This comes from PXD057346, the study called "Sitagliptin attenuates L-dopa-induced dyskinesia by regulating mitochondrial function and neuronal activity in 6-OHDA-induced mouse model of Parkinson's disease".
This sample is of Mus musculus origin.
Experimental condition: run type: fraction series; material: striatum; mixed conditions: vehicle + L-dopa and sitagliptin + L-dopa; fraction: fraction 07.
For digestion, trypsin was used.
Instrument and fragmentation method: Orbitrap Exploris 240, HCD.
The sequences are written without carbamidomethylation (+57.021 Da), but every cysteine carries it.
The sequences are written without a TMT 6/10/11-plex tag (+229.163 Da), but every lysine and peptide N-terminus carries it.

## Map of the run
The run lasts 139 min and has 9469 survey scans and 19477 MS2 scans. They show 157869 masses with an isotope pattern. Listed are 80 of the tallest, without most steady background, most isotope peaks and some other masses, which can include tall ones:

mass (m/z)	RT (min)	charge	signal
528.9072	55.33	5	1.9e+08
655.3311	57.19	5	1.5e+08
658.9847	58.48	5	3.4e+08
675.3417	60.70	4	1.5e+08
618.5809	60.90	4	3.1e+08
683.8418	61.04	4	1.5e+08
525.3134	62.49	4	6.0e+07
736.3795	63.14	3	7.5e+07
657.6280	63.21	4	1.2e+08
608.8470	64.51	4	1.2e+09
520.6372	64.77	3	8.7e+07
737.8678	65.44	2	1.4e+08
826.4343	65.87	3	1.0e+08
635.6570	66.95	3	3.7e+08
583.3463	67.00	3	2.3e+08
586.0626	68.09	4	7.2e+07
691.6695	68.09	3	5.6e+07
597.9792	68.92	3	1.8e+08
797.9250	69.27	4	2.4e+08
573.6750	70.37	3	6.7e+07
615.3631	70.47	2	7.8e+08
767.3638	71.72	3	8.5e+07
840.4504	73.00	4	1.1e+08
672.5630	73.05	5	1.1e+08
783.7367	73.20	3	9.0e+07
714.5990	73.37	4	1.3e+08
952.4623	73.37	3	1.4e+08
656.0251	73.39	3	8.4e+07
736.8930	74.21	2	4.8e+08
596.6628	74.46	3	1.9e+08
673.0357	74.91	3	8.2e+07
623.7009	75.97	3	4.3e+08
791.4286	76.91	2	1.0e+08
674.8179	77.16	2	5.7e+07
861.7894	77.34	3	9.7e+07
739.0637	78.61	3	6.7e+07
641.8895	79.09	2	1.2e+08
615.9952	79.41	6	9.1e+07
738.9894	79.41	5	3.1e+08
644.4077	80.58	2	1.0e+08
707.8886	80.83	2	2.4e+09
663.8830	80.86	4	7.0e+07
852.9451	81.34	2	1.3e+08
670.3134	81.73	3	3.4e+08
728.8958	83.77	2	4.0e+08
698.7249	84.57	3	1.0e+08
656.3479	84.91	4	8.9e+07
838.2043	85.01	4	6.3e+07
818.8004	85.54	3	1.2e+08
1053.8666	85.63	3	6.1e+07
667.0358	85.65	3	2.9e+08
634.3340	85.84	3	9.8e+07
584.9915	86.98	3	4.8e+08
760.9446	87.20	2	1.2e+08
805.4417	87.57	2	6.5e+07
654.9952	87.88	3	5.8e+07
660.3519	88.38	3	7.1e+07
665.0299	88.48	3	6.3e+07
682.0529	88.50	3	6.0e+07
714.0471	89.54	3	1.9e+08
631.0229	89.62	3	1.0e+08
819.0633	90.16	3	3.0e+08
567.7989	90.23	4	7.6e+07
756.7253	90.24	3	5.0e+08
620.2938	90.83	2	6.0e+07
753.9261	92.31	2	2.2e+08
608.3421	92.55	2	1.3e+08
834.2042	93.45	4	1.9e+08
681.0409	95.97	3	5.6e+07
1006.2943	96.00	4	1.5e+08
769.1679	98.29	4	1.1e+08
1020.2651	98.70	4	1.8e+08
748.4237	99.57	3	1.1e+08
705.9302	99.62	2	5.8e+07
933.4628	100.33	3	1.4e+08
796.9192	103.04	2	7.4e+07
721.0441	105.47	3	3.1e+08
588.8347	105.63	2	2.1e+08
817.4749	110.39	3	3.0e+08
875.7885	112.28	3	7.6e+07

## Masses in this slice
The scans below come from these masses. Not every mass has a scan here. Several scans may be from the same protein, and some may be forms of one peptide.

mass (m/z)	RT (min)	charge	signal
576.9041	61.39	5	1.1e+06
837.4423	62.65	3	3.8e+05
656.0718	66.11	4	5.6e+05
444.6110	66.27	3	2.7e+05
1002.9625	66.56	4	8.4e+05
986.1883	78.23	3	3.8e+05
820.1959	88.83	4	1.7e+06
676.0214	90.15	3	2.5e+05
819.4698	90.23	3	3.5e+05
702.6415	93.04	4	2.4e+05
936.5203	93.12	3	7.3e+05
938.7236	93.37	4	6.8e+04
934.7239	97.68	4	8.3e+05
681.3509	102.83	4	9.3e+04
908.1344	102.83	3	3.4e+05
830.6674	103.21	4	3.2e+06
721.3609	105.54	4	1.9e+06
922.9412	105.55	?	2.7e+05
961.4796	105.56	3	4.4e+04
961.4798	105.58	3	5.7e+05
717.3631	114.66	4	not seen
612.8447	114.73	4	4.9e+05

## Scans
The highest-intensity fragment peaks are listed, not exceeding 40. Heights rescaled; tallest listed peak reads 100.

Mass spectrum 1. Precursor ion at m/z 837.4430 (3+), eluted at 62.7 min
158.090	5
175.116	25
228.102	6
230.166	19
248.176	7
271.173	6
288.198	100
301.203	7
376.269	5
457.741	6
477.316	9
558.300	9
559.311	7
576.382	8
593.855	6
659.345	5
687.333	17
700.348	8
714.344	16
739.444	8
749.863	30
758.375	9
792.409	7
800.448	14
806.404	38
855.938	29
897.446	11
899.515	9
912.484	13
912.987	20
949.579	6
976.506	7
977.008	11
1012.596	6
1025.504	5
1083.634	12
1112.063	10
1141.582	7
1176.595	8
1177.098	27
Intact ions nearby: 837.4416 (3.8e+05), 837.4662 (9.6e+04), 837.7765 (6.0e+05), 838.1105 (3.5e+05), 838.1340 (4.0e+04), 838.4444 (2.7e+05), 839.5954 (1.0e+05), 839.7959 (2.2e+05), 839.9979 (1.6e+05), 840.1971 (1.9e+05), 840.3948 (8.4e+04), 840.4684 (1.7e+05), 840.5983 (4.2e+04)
Proposed peptide: AQEEARQQQEALVLQVGDLR - 0.99
Ion assignments:
y1 175.116
y2 288.198
y5 559.311
y7 800.448
y8 899.515
y9 1012.596
y10 1083.634
y17²⁺ 977.008
b1 301.203
b3 558.300
b4 687.333
b5 758.375
b6²⁺ 457.741
b10²⁺ 714.344
b11²⁺ 749.863
b12²⁺ 806.404
b13²⁺ 855.938
b14²⁺ 912.484
b15²⁺ 976.506
b18²⁺ 1112.063
y1-NH3 158.090
y2-NH3 271.173
b6-NH3 897.446
b7-NH3 1025.504
a4 659.345
intact tag 230.166
b14²⁺ isotope 912.987

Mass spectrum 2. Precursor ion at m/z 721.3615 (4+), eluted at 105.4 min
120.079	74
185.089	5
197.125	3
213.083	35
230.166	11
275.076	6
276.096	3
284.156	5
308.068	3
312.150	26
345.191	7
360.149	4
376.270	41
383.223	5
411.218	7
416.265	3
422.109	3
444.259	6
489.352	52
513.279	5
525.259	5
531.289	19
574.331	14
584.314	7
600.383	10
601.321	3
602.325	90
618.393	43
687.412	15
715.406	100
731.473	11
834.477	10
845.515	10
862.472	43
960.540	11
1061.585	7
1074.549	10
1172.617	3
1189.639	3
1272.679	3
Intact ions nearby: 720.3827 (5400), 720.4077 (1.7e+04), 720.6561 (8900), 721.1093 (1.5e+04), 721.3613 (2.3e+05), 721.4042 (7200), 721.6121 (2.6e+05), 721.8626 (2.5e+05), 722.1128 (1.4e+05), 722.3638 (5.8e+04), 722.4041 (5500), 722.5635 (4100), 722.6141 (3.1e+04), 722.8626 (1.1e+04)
Proposed peptide: DVSALFPDVVNCM(ox)QTDNLELK - 0.99
Ion assignments:
y1 376.270
y2 489.352
y3 618.393
y4 731.473
y5 845.515
y6 960.540
y7 1061.585
y8 1189.639
b1 345.191
b2 444.259
b3 531.289
b4 602.325
b5 715.406
b6 862.472
b8 1074.549
b10 1272.679
y3-H2O 600.383
y8-NH3 1172.617
b3-H2O 513.279
b4-H2O 584.314
a2 416.265
a4 574.331
a5 687.412
a6 834.477
int. PD-CO 185.089
int. PD 213.083
int. NC 275.076
int. M(ox)Q 276.096
int. CM(ox) 308.068
int. PDV 312.150
int. FPD 360.149
int. PDVV 411.218
int. NCM(ox) 422.109
int. PDVVN 525.259
immonium F 120.079
intact tag 230.166

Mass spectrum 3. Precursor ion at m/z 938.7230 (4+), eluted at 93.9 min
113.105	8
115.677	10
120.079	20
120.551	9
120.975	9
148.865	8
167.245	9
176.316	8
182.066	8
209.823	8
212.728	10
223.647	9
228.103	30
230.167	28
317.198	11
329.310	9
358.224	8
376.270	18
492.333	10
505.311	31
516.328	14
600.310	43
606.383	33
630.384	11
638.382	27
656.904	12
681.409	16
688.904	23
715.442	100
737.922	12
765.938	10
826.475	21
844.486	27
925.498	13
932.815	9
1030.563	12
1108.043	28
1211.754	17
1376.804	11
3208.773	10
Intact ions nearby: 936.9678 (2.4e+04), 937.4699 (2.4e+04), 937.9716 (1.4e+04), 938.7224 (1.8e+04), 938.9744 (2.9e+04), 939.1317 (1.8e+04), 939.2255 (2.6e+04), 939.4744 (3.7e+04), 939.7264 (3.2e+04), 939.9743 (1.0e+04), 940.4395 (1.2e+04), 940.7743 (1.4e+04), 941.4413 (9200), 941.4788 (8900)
Proposed peptide: M(ox)KLTVIDTPGFGDQINNENCWEPIEK - 0.90
Ion assignments:
y1 376.270
y2 505.311
y4 715.442
y4²⁺ 358.224
y5 844.486
y6 1030.563
b7²⁺ 638.382
b8 1376.804
b8²⁺ 688.904
b10²⁺ 765.938
b13²⁺ 925.498
y5-H2O 826.475
b7-CH4SO 1211.754
immonium F 120.079
intact tag 230.167

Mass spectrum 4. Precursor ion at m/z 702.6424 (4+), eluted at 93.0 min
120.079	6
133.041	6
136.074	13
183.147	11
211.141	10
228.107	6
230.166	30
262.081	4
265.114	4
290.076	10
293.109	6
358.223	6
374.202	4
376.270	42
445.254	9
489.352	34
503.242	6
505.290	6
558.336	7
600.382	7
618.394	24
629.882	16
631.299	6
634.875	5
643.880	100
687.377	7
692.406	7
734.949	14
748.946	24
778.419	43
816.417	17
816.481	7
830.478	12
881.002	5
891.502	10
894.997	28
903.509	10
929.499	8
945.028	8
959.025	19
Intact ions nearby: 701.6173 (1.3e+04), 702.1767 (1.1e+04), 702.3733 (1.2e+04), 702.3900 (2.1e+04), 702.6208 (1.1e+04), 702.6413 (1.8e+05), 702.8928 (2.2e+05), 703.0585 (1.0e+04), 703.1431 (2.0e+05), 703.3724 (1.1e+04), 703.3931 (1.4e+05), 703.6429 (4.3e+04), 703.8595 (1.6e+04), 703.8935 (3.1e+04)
Proposed peptide: QSLEELKPIYEQICEIK - 0.99
Ion assignments:
y1 376.270
y2 489.352
y3 618.394
y4 778.419
y5 891.502
b1 358.223
b2 445.254
b3 558.336
b4 687.377
b5 816.417
b6 929.499
b7²⁺ 643.880
b8²⁺ 692.406
b9²⁺ 748.946
b10²⁺ 830.478
b11²⁺ 894.997
b12²⁺ 959.025
y3-H2O 600.382
b7-H2O²⁺ 634.875
int. PI-CO 183.147
int. PI 211.141
int. CE-CO 262.081
int. YE-CO 265.114
int. CE 290.076
int. YE 293.109
int. PIY 374.202
int. PIYE 503.242
int. PIYEQ 631.299
immonium C(cam) 133.041
immonium Y 136.074
intact tag 230.166

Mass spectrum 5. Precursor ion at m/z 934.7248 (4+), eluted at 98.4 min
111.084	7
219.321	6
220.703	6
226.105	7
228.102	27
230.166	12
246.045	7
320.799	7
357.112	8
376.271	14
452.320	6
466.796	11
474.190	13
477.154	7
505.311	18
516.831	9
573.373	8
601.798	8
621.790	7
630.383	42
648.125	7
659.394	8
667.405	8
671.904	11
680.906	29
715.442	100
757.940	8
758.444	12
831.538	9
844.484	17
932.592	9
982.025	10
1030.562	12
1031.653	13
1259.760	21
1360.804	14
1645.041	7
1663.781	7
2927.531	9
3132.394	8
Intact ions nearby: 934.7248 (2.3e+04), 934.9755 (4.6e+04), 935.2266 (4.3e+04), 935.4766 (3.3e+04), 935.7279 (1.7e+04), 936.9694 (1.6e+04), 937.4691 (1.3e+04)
Against scan 3, the neutral mass is about 15.99 Da lighter. Recurring here: that scan's y1, y2, y4, y5 and y6. Shifted by that mass, divided by the ion's charge: scan 3's b7²⁺ to 630.383, b8 to 1360.804, b8²⁺ to 680.906, b10²⁺ to 757.940.
Proposed peptide: MKLTVIDTPGFGDQINNENCWEPIEK - 0.90
Ion assignments:
y1 376.271
y2 505.311
y4 715.442
y5 844.484
y6 1030.562
b3 831.538
b4 932.592
b4²⁺ 466.796
b5 1031.653
b7 1259.760
b7²⁺ 630.383
b8 1360.804
b8²⁺ 680.906
b10²⁺ 757.940
b8-H2O²⁺ 671.904
int. PGFGD 474.190
intact tag 230.166
b10²⁺ isotope 758.444

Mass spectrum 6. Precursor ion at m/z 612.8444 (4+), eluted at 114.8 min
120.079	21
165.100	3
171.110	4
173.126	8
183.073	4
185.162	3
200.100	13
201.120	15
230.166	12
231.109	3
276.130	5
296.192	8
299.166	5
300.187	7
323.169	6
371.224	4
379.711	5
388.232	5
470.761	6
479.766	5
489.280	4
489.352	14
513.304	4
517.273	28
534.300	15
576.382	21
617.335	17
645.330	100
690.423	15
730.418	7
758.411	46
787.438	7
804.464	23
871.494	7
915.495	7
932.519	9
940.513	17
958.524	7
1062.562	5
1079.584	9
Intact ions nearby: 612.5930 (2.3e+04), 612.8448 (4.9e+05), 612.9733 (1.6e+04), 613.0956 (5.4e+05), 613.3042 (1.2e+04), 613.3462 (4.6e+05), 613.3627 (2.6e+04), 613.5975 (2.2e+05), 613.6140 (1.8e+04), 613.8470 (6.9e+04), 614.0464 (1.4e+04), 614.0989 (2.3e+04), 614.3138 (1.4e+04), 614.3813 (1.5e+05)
Proposed peptide: ASEQILSLVAQFQNNSKL - 0.99
Ion assignments:
y2 489.352
y3 576.382
y4 690.423
y5 804.464
y6 932.519
y7 1079.584
b2 388.232
b3 517.273
b4 645.330
b5 758.411
b6 871.494
b7 958.524
y5-NH3 787.438
y6-NH3 915.495
y7-NH3 1062.562
b7-H2O 940.513
a3 489.280
a4 617.335
a5 730.418
int. VA 171.110
int. LS-CO 173.126
int. AQ 200.100
int. LS 201.120
int. QF 276.130
int. VAQ 299.166
int. SLV 300.187
int. SLVA 371.224
immonium F 120.079
intact tag 230.166

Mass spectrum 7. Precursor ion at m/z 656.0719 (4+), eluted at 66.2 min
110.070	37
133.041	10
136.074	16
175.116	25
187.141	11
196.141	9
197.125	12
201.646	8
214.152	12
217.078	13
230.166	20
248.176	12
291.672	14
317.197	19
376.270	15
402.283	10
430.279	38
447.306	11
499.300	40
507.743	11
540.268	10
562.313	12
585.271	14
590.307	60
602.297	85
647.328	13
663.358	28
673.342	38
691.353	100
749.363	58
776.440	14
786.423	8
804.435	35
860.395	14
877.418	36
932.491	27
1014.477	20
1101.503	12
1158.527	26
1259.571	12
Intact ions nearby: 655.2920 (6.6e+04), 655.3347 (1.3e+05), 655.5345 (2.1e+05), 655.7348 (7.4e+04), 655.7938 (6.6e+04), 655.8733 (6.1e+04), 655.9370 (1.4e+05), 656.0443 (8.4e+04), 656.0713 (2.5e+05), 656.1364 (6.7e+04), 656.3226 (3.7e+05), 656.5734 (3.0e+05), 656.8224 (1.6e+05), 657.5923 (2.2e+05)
Proposed peptide: SICTLQITDTTGSHQFPAMQR - 0.99
Ion assignments:
y1 175.116
y5 602.297
y6 749.363
y7 877.418
y8 1014.477
y8²⁺ 507.743
y9 1101.503
y10 1158.527
y11 1259.571
b1 317.197
b2 430.279
b3 590.307
b4 691.353
b5 804.435
b6 932.491
y5-NH3 585.271
y7-NH3 860.395
b4-H2O 673.342
b5-H2O 786.423
a2 402.283
a3 562.313
a4 663.358
a5 776.440
int. TD 217.078
immonium H 110.070
immonium C(cam) 133.041
intact tag 230.166

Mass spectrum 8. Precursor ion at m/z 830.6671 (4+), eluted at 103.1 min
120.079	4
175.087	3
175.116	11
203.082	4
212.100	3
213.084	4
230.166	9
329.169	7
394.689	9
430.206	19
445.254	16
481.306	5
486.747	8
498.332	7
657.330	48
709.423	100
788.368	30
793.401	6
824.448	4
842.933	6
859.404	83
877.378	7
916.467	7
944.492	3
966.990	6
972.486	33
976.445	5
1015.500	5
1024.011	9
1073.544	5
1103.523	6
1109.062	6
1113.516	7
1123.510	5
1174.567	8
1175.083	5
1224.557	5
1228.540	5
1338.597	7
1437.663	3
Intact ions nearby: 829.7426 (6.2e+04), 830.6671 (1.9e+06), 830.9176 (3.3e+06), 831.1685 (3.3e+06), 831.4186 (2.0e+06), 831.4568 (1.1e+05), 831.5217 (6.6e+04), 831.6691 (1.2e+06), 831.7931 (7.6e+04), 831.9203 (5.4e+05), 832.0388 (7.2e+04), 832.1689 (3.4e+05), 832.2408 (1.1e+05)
Proposed peptide: SQPDMAIMAVNTFVKDCEDPNPLIR - 0.99
Ion assignments:
y1 175.116
y4 498.332
y6 709.423
y7 824.448
y9 1113.516
y10 1228.540
y11²⁺ 793.401
y12²⁺ 842.933
y13²⁺ 916.467
y14²⁺ 966.990
y15²⁺ 1024.011
y16²⁺ 1073.544
y17²⁺ 1109.062
b2 445.254
b4 657.330
b5 788.368
b6 859.404
b7 972.486
b8 1103.523
b9 1174.567
y4-NH3 481.306
y15-NH3²⁺ 1015.500
b17-H2O²⁺ 1175.083
a7 944.492
int. MA-CO 175.087
int. MA 203.082
int. PN 212.100
int. PD 213.084
immonium F 120.079
intact tag 230.166

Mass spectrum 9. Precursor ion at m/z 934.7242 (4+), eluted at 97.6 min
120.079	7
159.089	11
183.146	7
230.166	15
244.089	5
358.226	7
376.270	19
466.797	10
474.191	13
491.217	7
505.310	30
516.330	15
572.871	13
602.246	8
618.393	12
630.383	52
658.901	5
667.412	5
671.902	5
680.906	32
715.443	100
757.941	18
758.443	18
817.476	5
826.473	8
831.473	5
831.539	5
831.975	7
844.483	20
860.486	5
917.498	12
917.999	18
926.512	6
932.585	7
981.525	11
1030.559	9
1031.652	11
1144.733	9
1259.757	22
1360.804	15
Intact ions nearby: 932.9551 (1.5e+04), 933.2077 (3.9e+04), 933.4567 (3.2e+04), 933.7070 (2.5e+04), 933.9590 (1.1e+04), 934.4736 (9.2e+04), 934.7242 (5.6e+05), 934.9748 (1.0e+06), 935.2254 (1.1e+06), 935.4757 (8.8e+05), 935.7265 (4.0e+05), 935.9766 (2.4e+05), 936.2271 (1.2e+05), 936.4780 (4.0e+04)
Same precursor as scan 5. The peaks in common include that scan's b8, b8²⁺, b10²⁺, y1, y2, y4, y5 and y6.
Proposed peptide: MKLTVIDTPGFGDQINNENCWEPIEK - 0.99
Ion assignments:
y1 376.270
y2 505.310
y3 618.393
y4 715.443
y4²⁺ 358.226
y5 844.483
y6 1030.559
b3 831.539
b4 932.585
b4²⁺ 466.797
b5 1031.652
b5²⁺ 516.330
b6 1144.733
b6²⁺ 572.871
b7 1259.757
b7²⁺ 630.383
b8 1360.804
b8²⁺ 680.906
b10²⁺ 757.941
b11²⁺ 831.473
b13²⁺ 917.498
b14²⁺ 981.525
y5-H2O 826.473
b8-H2O²⁺ 671.902
int. DQ 244.089
int. PGFGD 474.191
int. PGFGDQ 602.246
immonium F 120.079
immonium W 159.089
intact tag 230.166
b10²⁺ isotope 758.443
b11²⁺ isotope 831.975
b13²⁺ isotope 917.999

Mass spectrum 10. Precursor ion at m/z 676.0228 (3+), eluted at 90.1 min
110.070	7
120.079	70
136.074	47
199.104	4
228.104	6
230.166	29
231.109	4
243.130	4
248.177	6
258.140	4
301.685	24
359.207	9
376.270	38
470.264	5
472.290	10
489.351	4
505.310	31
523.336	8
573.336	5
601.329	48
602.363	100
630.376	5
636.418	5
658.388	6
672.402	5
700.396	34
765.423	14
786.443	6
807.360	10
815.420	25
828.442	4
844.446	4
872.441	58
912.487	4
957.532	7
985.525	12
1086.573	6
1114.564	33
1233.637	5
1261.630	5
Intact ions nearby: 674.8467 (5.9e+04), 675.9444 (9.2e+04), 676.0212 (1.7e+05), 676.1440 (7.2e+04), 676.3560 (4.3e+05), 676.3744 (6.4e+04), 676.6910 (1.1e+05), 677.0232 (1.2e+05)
Proposed peptide: ELEVN(deam)GIEFYPQ(deam)K - 0.99
Ion assignments:
y1 376.270
y2 505.310
y3 602.363
y3²⁺ 301.685
y4 765.423
y5 912.487
b1 359.207
b2 472.290
b3 601.329
b4 700.396
b5 815.420
b6 872.441
b7 985.525
b8 1114.564
b9 1261.630
a3 573.336
a4 672.402
a6 844.446
a7 957.532
a8 1086.573
a9 1233.637
int. LE 243.130
immonium F 120.079
immonium Y 136.074
intact tag 230.166

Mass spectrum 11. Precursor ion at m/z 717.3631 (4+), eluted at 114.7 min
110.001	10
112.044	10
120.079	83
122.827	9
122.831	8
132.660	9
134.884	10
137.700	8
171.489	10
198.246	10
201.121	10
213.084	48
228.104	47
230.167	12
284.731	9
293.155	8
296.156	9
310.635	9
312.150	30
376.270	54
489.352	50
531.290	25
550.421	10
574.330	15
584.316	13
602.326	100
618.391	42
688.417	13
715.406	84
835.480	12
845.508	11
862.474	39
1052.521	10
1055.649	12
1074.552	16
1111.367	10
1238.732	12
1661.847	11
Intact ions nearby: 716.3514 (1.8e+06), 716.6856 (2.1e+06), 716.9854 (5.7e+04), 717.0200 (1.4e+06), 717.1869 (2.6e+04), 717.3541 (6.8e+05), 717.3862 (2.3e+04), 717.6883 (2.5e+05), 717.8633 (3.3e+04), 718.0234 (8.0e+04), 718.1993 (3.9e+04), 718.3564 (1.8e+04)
Against scan 2, this peptide measures about 15.99 Da lighter. The peaks in common include that scan's b4, b5, b6, b8, y1, y2, y3 and y5.
Proposed peptide: DVSALFPDVVNCMQTDNLELK - 0.90
Ion assignments:
y1 376.270
y2 489.352
y3 618.391
y5 845.508
b3 531.290
b4 602.326
b5 715.406
b6 862.474
b8 1074.552
b4-H2O 584.316
a4 574.330
int. PD 213.084
int. PDV 312.150
immonium F 120.079
intact tag 230.167

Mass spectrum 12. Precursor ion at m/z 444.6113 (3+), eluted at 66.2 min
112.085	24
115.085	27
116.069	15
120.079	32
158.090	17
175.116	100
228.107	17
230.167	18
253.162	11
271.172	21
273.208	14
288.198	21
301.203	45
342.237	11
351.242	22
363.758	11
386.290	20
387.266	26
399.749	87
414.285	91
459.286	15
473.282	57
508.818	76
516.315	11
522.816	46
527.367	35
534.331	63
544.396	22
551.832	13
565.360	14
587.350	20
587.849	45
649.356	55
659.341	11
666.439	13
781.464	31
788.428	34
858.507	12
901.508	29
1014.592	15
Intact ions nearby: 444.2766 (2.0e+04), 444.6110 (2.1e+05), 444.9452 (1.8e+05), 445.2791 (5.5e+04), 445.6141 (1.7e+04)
Proposed peptide: ALLRDFVIR - 0.99
Ion assignments:
y1 175.116
y2 288.198
y3 387.266
y4 534.331
y5 649.356
y8²⁺ 516.315
b1 301.203
b2 414.285
b3 527.367
b4²⁺ 342.237
b5²⁺ 399.749
b6²⁺ 473.282
b7²⁺ 522.816
y1-NH3 158.090
y2-NH3 271.172
y6-NH3 788.428
y7-NH3 901.508
y8-NH3 1014.592
b4-NH3 666.439
b5-NH3 781.464
a1 273.208
a2 386.290
immonium R-NH3 112.085
immonium F 120.079
intact tag 230.167

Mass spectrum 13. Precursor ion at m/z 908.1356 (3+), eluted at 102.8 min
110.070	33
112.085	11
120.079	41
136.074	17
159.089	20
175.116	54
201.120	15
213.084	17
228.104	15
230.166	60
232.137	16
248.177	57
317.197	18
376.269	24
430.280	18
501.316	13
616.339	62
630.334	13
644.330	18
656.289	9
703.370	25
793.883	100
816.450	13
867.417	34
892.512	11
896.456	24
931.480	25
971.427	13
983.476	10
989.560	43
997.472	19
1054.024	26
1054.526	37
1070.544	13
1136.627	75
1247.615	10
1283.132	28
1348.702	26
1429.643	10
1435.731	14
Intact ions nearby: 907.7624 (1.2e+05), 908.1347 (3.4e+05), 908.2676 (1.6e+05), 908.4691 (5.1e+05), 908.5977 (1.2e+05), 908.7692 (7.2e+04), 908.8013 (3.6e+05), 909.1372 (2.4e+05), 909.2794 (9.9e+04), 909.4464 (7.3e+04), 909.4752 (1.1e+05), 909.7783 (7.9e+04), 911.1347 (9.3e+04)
Proposed peptide: SLADSLDRAESPDFPYLNTLLR - 0.99
Ion assignments:
y1 175.116
y7 892.512
y8 989.560
y9 1136.627
y11 1348.702
y12 1435.731
y15²⁺ 896.456
b1 317.197
b2 430.280
b3 501.316
b4 616.339
b5 703.370
b6 816.450
b7 931.480
b10²⁺ 644.330
b13²⁺ 793.883
b14²⁺ 867.417
b16²⁺ 997.472
b8-NH3 1070.544
int. SL 201.120
int. PD 213.084
immonium R-NH3 112.085
immonium F 120.079
immonium Y 136.074
intact tag 230.166

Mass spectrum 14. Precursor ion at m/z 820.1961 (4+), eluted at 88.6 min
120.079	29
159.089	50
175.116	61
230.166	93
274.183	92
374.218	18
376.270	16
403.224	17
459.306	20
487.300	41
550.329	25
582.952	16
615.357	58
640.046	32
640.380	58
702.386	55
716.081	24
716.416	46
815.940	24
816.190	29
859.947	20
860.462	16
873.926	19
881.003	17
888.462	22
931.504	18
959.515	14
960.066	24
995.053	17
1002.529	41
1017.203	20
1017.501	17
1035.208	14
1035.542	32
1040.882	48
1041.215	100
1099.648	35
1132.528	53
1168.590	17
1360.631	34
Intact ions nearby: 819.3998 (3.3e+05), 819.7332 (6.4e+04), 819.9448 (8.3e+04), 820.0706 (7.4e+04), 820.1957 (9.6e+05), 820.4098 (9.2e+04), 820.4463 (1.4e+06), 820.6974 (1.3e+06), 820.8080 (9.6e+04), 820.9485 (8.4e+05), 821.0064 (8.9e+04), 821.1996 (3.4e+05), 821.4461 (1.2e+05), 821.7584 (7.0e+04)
Proposed peptide: SGLQSWEDIDKLNSFPKLEEVR - 0.99
Ion assignments:
y1 175.116
y2 274.183
y3 403.224
y7 1099.648
y7²⁺ 550.329
y12³⁺ 640.046
y14³⁺ 716.081
b2 374.218
b3 487.300
b4 615.357
b5 702.386
b6 888.462
b7 1017.501
b8 1132.528
b10 1360.631
a3 459.306
p-NH3⁴⁺ 815.940
immonium F 120.079
immonium W 159.089
intact tag 230.166
y12³⁺ isotope 640.380
y14³⁺ isotope 716.416
p-NH3⁴⁺ isotope 816.190

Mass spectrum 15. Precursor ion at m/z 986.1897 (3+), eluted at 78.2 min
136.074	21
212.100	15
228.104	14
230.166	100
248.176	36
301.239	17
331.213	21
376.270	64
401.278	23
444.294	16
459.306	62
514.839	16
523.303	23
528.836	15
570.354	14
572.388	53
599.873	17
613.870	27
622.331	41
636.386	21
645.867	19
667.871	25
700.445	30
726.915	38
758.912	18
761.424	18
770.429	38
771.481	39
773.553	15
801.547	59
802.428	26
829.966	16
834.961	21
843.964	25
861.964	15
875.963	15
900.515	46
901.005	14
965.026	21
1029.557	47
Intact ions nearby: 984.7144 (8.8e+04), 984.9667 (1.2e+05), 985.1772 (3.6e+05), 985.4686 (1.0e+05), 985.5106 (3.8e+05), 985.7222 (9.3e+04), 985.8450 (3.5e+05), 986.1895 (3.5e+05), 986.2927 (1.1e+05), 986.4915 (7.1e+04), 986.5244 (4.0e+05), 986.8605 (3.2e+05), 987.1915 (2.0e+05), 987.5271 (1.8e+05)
Proposed peptide: TLKPGTM(ox)SPESFLEEAQIM(ox)K - 0.99
Ion assignments:
y1 376.270
y2 523.303
y3 636.386
b1 331.213
b2 444.294
b3 801.547
b3²⁺ 401.278
b6²⁺ 528.836
b8²⁺ 645.867
b10²⁺ 758.912
b11²⁺ 802.428
b12²⁺ 875.963
y2-CH4SO 459.306
y3-CH4SO 572.388
y4-CH4SO 700.445
y5-CH4SO 771.481
y6-CH4SO 900.515
y7-CH4SO 1029.557
a3 773.553
intact tag 230.166

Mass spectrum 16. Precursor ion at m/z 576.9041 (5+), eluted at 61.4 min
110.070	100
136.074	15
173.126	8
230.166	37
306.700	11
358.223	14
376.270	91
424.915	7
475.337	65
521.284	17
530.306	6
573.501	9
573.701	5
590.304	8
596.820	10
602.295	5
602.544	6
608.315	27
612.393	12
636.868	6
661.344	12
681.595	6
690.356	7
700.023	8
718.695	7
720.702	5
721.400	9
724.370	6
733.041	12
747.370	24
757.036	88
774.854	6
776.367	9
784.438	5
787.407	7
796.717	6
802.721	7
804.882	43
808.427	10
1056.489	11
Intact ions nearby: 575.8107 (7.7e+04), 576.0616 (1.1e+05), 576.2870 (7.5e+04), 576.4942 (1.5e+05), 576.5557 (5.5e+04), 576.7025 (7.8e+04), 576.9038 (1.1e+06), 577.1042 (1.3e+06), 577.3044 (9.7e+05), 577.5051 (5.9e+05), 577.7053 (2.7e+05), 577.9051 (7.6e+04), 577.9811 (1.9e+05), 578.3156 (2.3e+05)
Proposed peptide: GAYSLSIRDWDDMKGDHVK - 0.99
Ion assignments:
y1 376.270
y2 475.337
y3 612.393
y3²⁺ 306.700
y5 784.438
y7²⁺ 636.868
y7³⁺ 424.915
y14³⁺ 720.702
y16³⁺ 787.407
b2 358.223
b3 521.284
b4 608.315
b5 721.400
b6 808.427
b9²⁺ 596.820
b11²⁺ 747.370
b12²⁺ 804.882
b15³⁺ 718.695
b16³⁺ 757.036
b17³⁺ 802.721
b4-H2O 590.304
b8-H2O²⁺ 530.306
p-NH3⁵⁺ 573.501
int. DMKG 661.344
immonium H 110.070
immonium Y 136.074
intact tag 230.166
p-NH3⁵⁺ isotope 573.701

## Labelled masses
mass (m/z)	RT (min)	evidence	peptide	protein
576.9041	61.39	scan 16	GAYSLSIRDWDDMKGDHVK	Fyn
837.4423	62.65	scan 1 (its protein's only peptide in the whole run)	AQEEARQQQEALVLQVGDLR	Tmf1 (rests on one peptide)
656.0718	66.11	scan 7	SICTLQITDTTGSHQFPAMQR	Diras2
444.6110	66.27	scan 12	ALLRDFVIR	Septin3
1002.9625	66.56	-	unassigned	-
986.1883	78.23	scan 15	TLKPGTM(ox)SPESFLEEAQIM(ox)K	Fyn
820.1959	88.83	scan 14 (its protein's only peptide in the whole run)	SGLQSWEDIDKLNSFPKLEEVR	Tbcel (rests on one peptide)
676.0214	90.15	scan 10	ELEVN(deam)GIEFYPQ(deam)K	Septin3
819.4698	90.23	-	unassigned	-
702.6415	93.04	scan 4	QSLEELKPIYEQICEIK	Diras2
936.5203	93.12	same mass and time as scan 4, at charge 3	QSLEELKPIYEQICEIK	Diras2
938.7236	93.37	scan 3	M(ox)KLTVIDTPGFGDQINNENCWEPIEK	Septin3
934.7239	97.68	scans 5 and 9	MKLTVIDTPGFGDQINNENCWEPIEK	Septin3
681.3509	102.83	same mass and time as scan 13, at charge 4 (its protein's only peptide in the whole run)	SLADSLDRAESPDFPYLNTLLR	Dis3 (rests on one peptide)
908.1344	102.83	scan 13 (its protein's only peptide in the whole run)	SLADSLDRAESPDFPYLNTLLR	Dis3 (rests on one peptide)
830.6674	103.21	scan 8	SQPDMAIMAVNTFVKDCEDPNPLIR	Ap1b1
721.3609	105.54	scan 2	DVSALFPDVVNCM(ox)QTDNLELK	Ap1b1
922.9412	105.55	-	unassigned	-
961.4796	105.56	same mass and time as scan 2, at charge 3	DVSALFPDVVNCM(ox)QTDNLELK	Ap1b1
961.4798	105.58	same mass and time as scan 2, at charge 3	DVSALFPDVVNCM(ox)QTDNLELK	Ap1b1
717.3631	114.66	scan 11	DVSALFPDVVNCMQTDNLELK	Ap1b1
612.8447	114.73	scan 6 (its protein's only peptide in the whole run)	ASEQILSLVAQFQNNSKL	Mlycd (rests on one peptide)

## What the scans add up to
- Scans 2, 8 and 11: 2 peptides of AP-1 complex subunit beta-1 (Ap1b1, O35643). These scans cover residues 46-66 and 79-103 of its 943 residues.
- Scans 3, 5, 9, 10 and 12: 3 peptides of Neuronal-specific septin-3 (Septin3, Q9Z1S5). These scans cover residues 119-144, 227-239 and 298-306 of its 350 residues.
- Scans 4 and 7: 2 peptides of GTP-binding protein Di-Ras2 (Diras2, Q5PR73). These scans cover residues 53-73 and 92-108 of its 199 residues.
- Scans 15 and 16: 2 peptides of Tyrosine-protein kinase Fyn (Fyn, P39688). These scans cover residues 183-201 and 300-319 of its 537 residues.